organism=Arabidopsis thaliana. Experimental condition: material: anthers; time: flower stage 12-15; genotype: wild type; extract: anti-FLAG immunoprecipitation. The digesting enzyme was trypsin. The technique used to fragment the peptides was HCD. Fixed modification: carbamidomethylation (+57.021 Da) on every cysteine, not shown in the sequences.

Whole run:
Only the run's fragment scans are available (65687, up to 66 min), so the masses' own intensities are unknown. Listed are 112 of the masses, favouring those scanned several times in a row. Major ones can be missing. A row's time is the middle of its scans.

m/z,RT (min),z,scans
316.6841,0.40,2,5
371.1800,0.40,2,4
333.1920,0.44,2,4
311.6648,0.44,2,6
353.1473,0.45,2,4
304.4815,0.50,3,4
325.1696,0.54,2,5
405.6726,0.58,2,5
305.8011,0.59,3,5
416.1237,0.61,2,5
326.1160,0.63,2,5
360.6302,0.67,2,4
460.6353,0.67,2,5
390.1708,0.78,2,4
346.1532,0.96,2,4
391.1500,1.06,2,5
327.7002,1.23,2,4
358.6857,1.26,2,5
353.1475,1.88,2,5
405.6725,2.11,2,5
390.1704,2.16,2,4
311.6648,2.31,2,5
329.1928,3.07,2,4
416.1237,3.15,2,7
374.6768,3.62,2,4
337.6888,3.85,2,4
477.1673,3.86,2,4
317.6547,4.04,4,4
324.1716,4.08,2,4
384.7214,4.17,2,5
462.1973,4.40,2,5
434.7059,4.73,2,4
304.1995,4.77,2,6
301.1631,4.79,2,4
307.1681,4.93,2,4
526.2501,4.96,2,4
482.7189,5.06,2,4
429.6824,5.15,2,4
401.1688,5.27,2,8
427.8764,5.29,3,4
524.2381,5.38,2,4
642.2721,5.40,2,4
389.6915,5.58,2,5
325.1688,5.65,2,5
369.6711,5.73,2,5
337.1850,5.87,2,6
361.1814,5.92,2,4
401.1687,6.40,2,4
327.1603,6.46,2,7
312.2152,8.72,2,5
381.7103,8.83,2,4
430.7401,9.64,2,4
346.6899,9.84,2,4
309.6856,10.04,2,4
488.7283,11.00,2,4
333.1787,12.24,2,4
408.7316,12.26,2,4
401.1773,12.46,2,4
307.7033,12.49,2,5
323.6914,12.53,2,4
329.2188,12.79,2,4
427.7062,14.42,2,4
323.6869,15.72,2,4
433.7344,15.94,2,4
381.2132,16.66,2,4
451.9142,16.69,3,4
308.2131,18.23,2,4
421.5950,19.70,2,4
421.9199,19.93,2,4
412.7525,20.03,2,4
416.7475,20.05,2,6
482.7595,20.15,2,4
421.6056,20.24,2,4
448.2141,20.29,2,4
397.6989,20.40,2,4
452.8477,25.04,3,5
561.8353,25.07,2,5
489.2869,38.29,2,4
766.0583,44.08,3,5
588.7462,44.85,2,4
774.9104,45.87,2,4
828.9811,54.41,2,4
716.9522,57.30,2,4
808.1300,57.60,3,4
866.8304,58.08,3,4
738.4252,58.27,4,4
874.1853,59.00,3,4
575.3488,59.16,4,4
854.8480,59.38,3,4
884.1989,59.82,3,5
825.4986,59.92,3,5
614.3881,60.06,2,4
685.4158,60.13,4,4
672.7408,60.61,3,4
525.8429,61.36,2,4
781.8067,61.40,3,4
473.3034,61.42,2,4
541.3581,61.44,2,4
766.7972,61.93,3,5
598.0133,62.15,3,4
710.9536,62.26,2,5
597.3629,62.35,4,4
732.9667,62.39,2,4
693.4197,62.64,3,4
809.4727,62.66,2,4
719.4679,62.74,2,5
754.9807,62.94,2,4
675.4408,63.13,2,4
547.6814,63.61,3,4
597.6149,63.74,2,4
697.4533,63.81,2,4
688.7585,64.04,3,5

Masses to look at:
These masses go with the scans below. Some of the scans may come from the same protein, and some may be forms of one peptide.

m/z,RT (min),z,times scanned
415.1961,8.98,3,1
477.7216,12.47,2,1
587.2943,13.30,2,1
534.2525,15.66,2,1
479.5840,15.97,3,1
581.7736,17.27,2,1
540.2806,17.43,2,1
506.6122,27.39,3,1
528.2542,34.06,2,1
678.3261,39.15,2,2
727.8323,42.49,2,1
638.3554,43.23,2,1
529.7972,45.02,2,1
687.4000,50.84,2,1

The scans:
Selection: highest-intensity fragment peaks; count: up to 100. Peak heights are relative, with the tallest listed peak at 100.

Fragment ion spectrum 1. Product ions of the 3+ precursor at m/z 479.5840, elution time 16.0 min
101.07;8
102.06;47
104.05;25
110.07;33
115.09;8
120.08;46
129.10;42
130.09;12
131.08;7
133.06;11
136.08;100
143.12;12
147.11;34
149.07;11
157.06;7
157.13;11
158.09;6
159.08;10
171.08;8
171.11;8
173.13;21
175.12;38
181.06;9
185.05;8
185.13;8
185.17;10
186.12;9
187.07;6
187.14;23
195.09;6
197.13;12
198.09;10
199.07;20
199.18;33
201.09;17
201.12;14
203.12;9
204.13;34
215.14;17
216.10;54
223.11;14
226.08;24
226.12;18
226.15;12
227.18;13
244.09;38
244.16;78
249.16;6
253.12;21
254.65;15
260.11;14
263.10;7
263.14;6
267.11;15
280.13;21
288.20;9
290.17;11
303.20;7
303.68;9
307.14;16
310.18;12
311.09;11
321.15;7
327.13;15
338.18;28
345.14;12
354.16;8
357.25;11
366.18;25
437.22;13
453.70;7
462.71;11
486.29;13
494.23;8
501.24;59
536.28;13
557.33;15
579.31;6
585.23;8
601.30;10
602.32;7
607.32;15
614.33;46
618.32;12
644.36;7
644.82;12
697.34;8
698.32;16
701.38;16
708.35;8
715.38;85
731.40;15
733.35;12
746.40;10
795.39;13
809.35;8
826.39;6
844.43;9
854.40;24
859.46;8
Annotated peaks: 102.06 [immonium E]; 110.07 [immonium H]; 129.10 [y1-18]; 130.09 [y1-17]; 147.11 [y1]; 215.14 [a2]; 226.15 [y2-18]; 244.16 [y2]; 357.25 [y3]; 437.22 [b4]; 486.29 [y4]; 536.28 [b5]; 557.33 [y5]; 607.32 [b6]; 644.36 [y6]; 701.38 [y7]
Assignment: LEHGVAEGSAEIPK
P(correct): 99%
Competing matches: -
Protein: Putative transferase At4g12130, mitochondrial (At4g12130, Q8L733)

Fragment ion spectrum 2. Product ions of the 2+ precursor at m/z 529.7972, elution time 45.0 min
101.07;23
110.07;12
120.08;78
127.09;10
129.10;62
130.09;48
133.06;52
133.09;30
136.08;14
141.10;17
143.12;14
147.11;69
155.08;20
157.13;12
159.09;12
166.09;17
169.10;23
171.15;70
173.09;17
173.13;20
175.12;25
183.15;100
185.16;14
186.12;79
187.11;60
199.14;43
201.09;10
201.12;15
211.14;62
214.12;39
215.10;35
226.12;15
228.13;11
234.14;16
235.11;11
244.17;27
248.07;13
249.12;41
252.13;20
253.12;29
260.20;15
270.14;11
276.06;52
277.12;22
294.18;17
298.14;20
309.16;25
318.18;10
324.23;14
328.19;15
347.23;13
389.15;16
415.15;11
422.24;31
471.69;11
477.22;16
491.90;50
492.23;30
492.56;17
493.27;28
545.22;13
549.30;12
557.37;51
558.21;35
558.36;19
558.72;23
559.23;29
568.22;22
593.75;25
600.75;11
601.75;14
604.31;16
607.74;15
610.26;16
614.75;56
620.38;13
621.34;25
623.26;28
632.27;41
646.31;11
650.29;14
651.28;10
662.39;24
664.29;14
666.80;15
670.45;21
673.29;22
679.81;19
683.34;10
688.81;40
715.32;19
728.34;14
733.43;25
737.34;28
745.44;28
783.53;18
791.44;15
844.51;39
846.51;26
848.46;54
Annotated peaks: 129.10 [y1-18]; 130.09 [y1-17]; 147.11 [y1]; 234.14 [y2]; 248.07 [a2]; 276.06 [b2]; 347.23 [y3]; 389.15 [b3]; 557.37 [y5]; 670.45 [y6]; 783.53 [y7]
Assignment: DCLLPLISK
P(correct): 90%
Competing matches: -
Protein: Mannose-P-dolichol utilization defect 1 protein homolog 2 (At4g07390, Q8VY63) (or a close relative)

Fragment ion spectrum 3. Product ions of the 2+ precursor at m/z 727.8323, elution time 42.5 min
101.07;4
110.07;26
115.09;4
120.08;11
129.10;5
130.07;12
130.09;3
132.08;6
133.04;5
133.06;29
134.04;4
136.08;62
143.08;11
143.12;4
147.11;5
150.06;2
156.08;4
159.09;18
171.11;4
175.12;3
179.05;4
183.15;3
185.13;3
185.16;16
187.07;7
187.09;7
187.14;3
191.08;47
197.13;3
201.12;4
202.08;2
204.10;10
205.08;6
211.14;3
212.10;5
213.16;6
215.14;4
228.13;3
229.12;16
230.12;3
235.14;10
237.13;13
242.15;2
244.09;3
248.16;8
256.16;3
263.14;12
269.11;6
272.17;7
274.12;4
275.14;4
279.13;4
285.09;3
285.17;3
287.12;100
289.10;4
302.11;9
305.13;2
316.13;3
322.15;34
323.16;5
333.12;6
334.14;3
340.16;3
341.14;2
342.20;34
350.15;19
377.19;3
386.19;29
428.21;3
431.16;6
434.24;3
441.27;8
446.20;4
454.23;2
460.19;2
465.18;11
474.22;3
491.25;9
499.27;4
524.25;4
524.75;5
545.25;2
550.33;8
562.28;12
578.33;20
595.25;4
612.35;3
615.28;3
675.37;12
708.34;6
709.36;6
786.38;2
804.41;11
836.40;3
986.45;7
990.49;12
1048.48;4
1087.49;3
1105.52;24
Annotated peaks: 129.10 [y1-18]; 130.09 [y1-17]; 136.08 [immonium Y]; 147.11 [y1]; 159.09 [immonium W]; 248.16 [y2]; 322.15 [a2]; 350.15 [b2]; 431.16 [int DWE]; 465.18 [b3]; 474.22 [y4-17]; 491.25 [y4]; 545.25 [y5-17]; 562.28 [y5]; 675.37 [y6]; 804.41 [y7]; 990.49 [y8]; 1105.52 [y9]
Assignment: YWDWELANETK
P(correct): 99%
Competing matches: -
Protein: Heat shock protein 90-5, chloroplastic (HSP90-5, Q9SIF2)

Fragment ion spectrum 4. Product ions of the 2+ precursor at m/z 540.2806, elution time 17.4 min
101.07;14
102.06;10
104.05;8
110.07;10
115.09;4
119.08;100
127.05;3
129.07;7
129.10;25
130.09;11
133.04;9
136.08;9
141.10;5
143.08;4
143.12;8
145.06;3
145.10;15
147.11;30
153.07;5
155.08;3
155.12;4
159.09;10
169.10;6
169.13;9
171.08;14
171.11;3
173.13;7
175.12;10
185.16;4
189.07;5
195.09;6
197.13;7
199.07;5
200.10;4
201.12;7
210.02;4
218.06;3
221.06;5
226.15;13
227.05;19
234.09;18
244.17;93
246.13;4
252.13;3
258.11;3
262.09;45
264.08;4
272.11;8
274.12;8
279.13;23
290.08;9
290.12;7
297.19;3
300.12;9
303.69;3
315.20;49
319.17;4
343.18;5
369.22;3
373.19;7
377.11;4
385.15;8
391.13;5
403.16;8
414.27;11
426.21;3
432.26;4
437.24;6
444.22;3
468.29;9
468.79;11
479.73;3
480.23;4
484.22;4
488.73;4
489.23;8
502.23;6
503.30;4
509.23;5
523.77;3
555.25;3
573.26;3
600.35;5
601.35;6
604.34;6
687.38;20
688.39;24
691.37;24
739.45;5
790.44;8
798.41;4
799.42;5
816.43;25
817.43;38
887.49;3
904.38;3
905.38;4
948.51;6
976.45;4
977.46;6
Annotated peaks: 104.05 [immonium M]; 175.12 [y1]; 189.07 [b2]; 272.11 [b3-18]; 290.12 [b3]; 319.17 [y3]; 432.26 [y4]; 437.24 [y9-18^2]; 503.30 [y5]; 604.34 [y6]; 691.37 [y7]; 790.44 [y8]; 948.51 [y10]
Assignment: MGTVSTALGSR
P(correct): 90%
Competing matches: -
Protein: Putative transferase At4g12130, mitochondrial (At4g12130, Q8L733)

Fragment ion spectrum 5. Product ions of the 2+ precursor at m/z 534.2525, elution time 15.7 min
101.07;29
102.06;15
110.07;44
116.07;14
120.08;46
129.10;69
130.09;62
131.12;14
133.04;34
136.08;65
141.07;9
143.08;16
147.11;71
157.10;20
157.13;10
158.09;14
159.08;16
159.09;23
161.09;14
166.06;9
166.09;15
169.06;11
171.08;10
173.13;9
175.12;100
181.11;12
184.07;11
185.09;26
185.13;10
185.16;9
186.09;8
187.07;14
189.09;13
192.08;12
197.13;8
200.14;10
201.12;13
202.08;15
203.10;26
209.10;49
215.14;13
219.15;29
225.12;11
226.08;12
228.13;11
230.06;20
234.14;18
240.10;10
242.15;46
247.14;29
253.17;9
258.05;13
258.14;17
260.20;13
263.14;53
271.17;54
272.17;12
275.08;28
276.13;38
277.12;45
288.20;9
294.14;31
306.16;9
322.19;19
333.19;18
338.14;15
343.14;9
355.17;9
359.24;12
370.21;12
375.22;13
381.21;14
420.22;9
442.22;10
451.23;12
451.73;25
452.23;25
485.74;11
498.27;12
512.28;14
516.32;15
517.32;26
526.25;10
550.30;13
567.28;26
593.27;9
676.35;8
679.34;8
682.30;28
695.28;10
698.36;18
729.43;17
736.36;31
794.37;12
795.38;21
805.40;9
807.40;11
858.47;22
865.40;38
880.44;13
Annotated peaks: 102.06 [immonium E]; 120.08 [immonium F]; 158.09 [y1-17]; 175.12 [y1]; 185.09 [b2-18]; 203.10 [b2]; 322.19 [y2]; 451.23 [y3]; 550.30 [y4]; 679.34 [y5]; 736.36 [y6]; 865.40 [y7]
Assignment: TTEGEVEFR
P(correct): 99%
Competing matches: -
Protein: Heat shock protein 90-5, chloroplastic (HSP90-5, Q9SIF2) (or a close relative)

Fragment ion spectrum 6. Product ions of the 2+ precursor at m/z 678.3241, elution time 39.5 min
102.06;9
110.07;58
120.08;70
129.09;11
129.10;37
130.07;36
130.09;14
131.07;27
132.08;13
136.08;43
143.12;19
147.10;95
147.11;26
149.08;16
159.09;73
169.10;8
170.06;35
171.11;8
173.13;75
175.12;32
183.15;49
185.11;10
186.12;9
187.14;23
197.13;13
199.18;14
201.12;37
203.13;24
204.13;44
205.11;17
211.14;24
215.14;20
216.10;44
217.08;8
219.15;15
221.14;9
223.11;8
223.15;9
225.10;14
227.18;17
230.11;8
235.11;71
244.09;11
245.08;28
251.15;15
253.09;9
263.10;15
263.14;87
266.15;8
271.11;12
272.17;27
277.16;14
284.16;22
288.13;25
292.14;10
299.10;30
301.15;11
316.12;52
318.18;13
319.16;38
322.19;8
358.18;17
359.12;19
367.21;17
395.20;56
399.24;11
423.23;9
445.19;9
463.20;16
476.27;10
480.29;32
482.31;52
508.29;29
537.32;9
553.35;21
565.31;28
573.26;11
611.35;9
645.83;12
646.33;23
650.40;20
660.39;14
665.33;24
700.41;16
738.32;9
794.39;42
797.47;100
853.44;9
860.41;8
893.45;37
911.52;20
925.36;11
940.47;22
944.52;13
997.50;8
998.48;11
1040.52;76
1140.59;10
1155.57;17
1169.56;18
Annotated peaks: 102.06 [immonium E]; 120.08 [immonium F]; 159.09 [immonium W]; 175.12 [y1]; 288.13 [a2]; 322.19 [y2]; 423.23 [y3]; 445.19 [b3-18]; 463.20 [b3]; 665.33 [y5]; 794.39 [y6]; 893.45 [y7]; 1040.52 [y8]; 1169.56 [y9]
Assignment: WEFVENQTFR
P(correct): 99%
Competing matches: -
Protein: AAA-ATPase At1g43910 (At1g43910, Q9LP11)

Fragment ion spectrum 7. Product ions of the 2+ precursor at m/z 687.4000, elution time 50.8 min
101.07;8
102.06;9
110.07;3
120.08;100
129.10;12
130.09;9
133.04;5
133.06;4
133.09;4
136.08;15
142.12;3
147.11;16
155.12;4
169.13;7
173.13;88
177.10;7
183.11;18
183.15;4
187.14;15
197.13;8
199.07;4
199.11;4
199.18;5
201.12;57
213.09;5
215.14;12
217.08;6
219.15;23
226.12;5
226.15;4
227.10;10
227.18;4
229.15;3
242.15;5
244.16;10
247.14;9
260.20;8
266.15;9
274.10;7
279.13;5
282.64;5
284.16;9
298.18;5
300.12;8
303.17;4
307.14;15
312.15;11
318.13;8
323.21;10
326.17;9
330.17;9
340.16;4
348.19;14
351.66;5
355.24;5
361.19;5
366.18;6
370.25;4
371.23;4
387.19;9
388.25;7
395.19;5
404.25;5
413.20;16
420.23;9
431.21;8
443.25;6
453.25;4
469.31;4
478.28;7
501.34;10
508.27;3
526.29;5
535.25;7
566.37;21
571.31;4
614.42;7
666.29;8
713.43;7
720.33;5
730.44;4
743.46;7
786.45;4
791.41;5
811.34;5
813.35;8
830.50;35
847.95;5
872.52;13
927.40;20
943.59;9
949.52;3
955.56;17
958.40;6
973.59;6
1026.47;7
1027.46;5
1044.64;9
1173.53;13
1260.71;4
Annotated peaks: 101.07 [immonium Q]; 102.06 [immonium E]; 129.10 [y1-18]; 130.09 [y1-17]; 147.11 [y1]; 173.13 [a2]; 183.11 [b2-18]; 201.12 [b2]; 260.20 [y2]; 300.12 [int SET-18]; 312.15 [b3-18]; 318.13 [int SET]; 330.17 [b3]; 355.24 [int ILQ]; 370.25 [y3-18]; 371.23 [y3-17]; 388.25 [y3]; 413.20 [b4-18]; 431.21 [b4]; 501.34 [y4]; 526.29 [b5-18]; 614.42 [y5]; 743.46 [y6]; 830.50 [y7]; 943.59 [y8]; 1044.64 [y9]; 1260.71 [y11]
Assignment: LSETISEILQIK
P(correct): 99%
Competing matches: -
Protein: L-dopachrome isomerase (MUL3.12, F4KAK0)

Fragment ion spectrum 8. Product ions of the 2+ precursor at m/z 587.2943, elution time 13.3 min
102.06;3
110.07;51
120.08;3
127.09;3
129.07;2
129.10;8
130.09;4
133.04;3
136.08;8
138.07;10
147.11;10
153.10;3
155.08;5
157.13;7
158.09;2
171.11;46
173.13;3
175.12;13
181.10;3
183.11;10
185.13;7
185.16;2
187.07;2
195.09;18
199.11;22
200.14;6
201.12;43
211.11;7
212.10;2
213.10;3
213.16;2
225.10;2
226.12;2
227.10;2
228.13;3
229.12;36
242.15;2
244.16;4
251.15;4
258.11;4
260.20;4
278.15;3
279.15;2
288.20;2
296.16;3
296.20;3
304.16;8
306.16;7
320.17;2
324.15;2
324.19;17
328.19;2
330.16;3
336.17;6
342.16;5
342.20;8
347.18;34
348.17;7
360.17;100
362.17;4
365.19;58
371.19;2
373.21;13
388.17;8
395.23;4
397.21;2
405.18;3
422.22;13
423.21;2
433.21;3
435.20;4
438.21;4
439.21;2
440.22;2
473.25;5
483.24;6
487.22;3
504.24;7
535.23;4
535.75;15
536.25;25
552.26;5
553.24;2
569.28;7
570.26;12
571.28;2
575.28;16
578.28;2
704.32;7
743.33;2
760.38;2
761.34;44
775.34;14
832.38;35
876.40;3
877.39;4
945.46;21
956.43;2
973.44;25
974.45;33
Annotated peaks: 102.06 [a1]; 158.09 [y1-17]; 175.12 [y1]; 201.12 [a2]; 211.11 [b2-18]; 229.12 [b2]; 242.15 [int LAG]; 258.11 [int AGE]; 304.16 [y2]; 324.19 [b3-18]; 342.20 [b3]; 371.19 [int LAGE]; 395.23 [b4-18]; 433.21 [y3]; 504.24 [y4]; 575.28 [y5]; 704.32 [y6]; 743.33 [y7-18]; 761.34 [y7]; 832.38 [y8]; 945.46 [y9]
Assignment: EVLAGEAAEER
P(correct): 99%
Competing matches: -
Protein: UDP-glucosyl transferase 73B2 (UGT73B2, Q94C57)
Probably co-isolated: TPPTPQDEMR (2+), giving 199.11 [b2]; 296.16 [b3]; 306.16 [y2]; 397.21 [b4]; 435.20 [y3]; 775.34 [y6]; 973.44 [y8]

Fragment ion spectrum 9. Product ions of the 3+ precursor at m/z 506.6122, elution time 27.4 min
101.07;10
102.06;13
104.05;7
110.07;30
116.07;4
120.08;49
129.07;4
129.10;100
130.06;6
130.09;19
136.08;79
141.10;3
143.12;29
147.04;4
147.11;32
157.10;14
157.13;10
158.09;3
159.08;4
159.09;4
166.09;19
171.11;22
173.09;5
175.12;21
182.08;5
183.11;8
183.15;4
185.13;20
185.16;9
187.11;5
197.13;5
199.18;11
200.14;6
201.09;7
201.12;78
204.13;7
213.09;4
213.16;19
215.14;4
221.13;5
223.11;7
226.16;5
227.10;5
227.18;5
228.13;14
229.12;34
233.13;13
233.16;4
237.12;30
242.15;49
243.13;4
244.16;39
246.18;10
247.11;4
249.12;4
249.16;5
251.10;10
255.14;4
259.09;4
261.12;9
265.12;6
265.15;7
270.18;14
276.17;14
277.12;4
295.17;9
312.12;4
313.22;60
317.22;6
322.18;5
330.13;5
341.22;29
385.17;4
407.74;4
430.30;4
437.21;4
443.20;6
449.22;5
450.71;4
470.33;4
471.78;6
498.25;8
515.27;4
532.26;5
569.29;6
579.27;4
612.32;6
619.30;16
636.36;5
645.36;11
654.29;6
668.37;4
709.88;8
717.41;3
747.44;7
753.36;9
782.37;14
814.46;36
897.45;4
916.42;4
Annotated peaks: 102.06 [immonium E]; 120.08 [immonium F]; 129.10 [y1-18]; 130.09 [y1-17]; 147.11 [y1]; 201.12 [a2]; 229.12 [b2]; 246.18 [y2]; 312.12 [int EEA-18]; 317.22 [y3]; 330.13 [int EEA]; 385.17 [int PSAE]; 407.74 [y8^2]; 430.30 [y4]; 471.78 [y9^2]; 569.29 [int PSAELA]; 636.36 [y12-18^2]; 645.36 [y12^2]; 709.88 [y13^2]; 717.41 [y7]; 814.46 [y8]
Assignment: VEEAFKPSAELAVK
P(correct): 99%
Competing matches: -
Protein: Putative transferase At4g12130, mitochondrial (At4g12130, Q8L733)

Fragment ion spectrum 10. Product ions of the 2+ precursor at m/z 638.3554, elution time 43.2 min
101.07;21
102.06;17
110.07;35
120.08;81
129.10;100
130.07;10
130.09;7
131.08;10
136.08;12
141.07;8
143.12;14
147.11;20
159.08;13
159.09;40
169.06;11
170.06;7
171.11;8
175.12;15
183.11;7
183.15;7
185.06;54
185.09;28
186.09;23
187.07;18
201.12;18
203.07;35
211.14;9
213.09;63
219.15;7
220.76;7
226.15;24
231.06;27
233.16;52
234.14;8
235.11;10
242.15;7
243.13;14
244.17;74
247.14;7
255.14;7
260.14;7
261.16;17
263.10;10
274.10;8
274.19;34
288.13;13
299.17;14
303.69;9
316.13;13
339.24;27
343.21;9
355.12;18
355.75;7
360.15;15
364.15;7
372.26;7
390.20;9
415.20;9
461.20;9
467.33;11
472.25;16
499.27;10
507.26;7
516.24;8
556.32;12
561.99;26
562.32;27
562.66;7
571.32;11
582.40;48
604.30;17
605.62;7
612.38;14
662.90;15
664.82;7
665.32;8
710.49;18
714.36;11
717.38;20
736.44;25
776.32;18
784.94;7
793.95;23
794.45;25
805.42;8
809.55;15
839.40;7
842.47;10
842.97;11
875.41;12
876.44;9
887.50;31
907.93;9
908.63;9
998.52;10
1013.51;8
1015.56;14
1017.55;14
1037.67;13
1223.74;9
Annotated peaks: 101.07 [immonium Q]; 120.08 [immonium F]; 175.12 [y1]; 233.16 [a2]; 261.16 [b2]; 274.19 [y2]; 499.27 [y9-18^2]; 556.32 [y10-17^2]; 604.30 [y5]; 717.38 [y6]; 887.50 [b8]; 998.52 [y9-17]; 1015.56 [y9]
Assignment: FLQGLLTNDVR
P(correct): 99%
Competing matches: -
Protein: Putative transferase At4g12130, mitochondrial (At4g12130, Q8L733)
Probably co-isolated: DDPDFTWEVVKPLKPK (3+), giving 147.11 [y1]; 231.06 [b2]; 244.17 [y2]; 372.26 [y3]; 582.40 [y5]; 710.49 [y6]; 809.55 [y7]; 908.63 [y8]; 1037.67 [y9]

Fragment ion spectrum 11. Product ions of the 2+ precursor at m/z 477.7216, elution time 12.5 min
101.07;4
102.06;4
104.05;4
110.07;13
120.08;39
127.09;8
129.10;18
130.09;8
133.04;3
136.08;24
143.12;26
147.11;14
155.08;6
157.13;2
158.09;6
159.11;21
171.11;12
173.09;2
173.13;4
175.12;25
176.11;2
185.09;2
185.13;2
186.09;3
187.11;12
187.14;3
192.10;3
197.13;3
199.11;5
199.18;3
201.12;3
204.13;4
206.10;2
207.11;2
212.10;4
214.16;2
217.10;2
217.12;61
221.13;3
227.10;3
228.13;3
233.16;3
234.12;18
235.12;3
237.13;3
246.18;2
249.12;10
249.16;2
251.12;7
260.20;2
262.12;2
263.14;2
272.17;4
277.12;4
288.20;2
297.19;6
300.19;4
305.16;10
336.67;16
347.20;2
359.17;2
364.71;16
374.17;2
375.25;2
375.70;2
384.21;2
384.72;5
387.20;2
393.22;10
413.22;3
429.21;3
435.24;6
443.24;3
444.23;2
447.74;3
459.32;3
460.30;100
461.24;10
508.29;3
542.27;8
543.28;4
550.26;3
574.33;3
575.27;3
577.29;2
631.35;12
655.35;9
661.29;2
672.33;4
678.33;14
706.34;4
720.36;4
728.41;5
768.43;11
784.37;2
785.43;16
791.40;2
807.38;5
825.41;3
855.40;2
Annotated peaks: 101.07 [immonium Q]; 102.06 [immonium E]; 120.08 [immonium F]; 136.08 [immonium Y]; 158.09 [y1-17]; 175.12 [y1]; 249.12 [a2]; 272.17 [y2]; 277.12 [b2]; 435.24 [y3]; 550.26 [y4]; 661.29 [y5-17]; 678.33 [y5]; 807.38 [y6]
Assignment: FEQDYPR
P(correct): 99%
Competing matches: -
Protein: J domain-containing protein (At3g57340, A0A384L618)

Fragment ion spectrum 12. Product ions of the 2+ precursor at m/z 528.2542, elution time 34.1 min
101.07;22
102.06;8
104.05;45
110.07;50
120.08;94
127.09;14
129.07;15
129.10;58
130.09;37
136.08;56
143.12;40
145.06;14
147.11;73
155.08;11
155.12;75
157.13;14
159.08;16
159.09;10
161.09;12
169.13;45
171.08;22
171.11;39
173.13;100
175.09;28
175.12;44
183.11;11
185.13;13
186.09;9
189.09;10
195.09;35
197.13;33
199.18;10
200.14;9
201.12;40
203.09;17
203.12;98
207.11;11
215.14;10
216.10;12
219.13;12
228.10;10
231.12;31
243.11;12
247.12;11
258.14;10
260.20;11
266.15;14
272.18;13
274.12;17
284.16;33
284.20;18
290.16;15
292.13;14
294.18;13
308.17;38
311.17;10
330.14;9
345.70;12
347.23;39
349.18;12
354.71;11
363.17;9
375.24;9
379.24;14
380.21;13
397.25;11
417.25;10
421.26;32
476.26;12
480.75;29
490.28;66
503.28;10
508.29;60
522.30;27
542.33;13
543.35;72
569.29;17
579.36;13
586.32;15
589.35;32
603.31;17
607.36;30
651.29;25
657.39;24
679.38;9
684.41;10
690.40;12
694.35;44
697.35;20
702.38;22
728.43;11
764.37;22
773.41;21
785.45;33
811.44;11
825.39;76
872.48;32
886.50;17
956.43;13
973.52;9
Annotated peaks: 104.05 [immonium M]; 120.08 [immonium F]; 175.12 [y1]; 203.12 [a2]; 231.12 [b2]; 375.24 [y3]; 522.30 [y4]; 694.35 [y6]; 825.39 [y7]; 956.43 [y8]
Assignment: VMMGDFISR
P(correct): 99%
Competing matches: -
Protein: UDP-glucosyl transferase 73B2 (UGT73B2, Q94C57)

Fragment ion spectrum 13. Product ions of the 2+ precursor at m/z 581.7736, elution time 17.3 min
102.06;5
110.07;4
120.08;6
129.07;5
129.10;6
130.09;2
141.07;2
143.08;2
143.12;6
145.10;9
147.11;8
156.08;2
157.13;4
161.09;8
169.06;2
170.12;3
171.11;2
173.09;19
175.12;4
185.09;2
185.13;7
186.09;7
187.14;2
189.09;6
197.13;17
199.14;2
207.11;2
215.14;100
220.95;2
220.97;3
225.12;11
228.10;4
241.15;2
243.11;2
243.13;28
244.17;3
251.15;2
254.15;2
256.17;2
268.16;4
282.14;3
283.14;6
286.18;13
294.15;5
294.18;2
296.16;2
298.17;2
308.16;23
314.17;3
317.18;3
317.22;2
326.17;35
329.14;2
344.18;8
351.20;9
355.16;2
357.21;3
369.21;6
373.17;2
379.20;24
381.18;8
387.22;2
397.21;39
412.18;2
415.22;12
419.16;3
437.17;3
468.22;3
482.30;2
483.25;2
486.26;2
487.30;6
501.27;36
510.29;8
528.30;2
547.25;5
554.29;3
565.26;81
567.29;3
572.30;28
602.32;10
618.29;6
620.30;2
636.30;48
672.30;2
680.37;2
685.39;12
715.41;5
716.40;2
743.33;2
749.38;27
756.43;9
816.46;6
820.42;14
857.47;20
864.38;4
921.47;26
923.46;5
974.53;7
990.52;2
Annotated peaks: 102.06 [immonium E]; 129.10 [y1-18]; 130.09 [y1-17]; 147.11 [y1]; 169.06 [b2-17]; 186.09 [b2]; 282.14 [b3-17]; 620.30 [y5]; 864.38 [y7]
Assignment: ANIDEAECLK
P(correct): 55%
Competing matches: other (45%)
Protein: UDP-glucosyl transferase 73B2 (UGT73B2, Q94C57), if the peptide is right

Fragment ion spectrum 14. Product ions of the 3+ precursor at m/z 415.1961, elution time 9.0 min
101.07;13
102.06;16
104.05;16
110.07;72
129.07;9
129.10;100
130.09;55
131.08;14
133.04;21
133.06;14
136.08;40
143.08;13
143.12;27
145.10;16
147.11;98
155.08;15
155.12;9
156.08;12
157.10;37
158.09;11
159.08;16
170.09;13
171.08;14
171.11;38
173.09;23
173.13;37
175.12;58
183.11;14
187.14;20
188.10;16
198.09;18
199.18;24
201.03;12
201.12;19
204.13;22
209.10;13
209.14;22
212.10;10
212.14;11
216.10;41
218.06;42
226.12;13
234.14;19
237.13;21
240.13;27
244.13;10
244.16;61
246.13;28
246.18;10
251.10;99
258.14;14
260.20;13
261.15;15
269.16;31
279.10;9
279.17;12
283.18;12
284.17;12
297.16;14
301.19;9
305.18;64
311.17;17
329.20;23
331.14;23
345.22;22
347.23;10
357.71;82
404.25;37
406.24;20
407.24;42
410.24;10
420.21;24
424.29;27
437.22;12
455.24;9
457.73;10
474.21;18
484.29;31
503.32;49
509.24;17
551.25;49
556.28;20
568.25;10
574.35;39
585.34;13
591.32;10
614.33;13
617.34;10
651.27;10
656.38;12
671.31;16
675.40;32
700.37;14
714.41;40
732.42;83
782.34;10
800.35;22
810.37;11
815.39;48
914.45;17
Annotated peaks: 102.06 [immonium E]; 110.07 [immonium H]; 129.10 [y1-18]; 130.09 [y1-17]; 133.04 [immonium C(cam)]; 143.12 [a2]; 147.11 [y1]; 171.11 [b2]; 284.17 [y2]; 331.14 [b3]; 455.24 [y4]; 556.28 [y5]; 671.31 [y6]; 782.34 [y7-18]; 800.35 [y7]
Assignment: LGCIEDTGNHK
P(correct): 99%
Competing matches: -
Protein: Heat shock protein 90-5, chloroplastic (HSP90-5, Q9SIF2)
Probably co-isolated: LGGTVDDTHTVK (3+), giving 246.18 [y2]; 347.23 [y3]; 484.29 [y4]; 585.34 [y5]; 815.39 [y7]; 914.45 [y8]

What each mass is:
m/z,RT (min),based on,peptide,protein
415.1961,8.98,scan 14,LGCIEDTGNHK,HSP90-5
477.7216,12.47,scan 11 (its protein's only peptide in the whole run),FEQDYPR,J domain-containing protein (A0A384L618) (rests on one peptide)
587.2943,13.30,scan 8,EVLAGEAAEER,UGT73B2
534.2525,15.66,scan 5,TTEGEVEFR,HSP90-5 (or a close relative)
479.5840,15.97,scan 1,LEHGVAEGSAEIPK,At4g12130
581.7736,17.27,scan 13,ANIDEAECLK (uncertain),"UGT73B2, if the peptide is right"
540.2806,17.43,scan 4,MGTVSTALGSR,At4g12130
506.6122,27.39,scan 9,VEEAFKPSAELAVK,At4g12130
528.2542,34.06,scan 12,VMMGDFISR,UGT73B2
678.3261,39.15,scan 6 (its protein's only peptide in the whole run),WEFVENQTFR,At1g43910 (rests on one peptide)
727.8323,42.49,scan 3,YWDWELANETK,HSP90-5
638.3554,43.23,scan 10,FLQGLLTNDVR,At4g12130
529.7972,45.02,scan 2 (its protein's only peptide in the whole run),DCLLPLISK,At4g07390 (or a close relative) (rests on one peptide)
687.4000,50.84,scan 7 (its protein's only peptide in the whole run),LSETISEILQIK,MUL3.12 (rests on one peptide)

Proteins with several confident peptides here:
- Scans 1, 4, 9 and 10: 4 peptides of Putative transferase At4g12130, mitochondrial (At4g12130, Q8L733). These scans cover residues 51-61, 246-259, 333-343 and 350-363 of its 393 residues.
- Scans 3, 5 and 14: 3 peptides of Heat shock protein 90-5, chloroplastic (HSP90-5, Q9SIF2). These scans cover residues 323-333, 369-377 and 490-500 of its 780 residues. 1 of the peptides could also come from a close relative.
- Scans 8 and 12: 2 peptides of UDP-glucosyl transferase 73B2 (UGT73B2, Q94C57). These scans cover residues 422-430 and 439-449 of its 483 residues. Scan 13 may belong here too.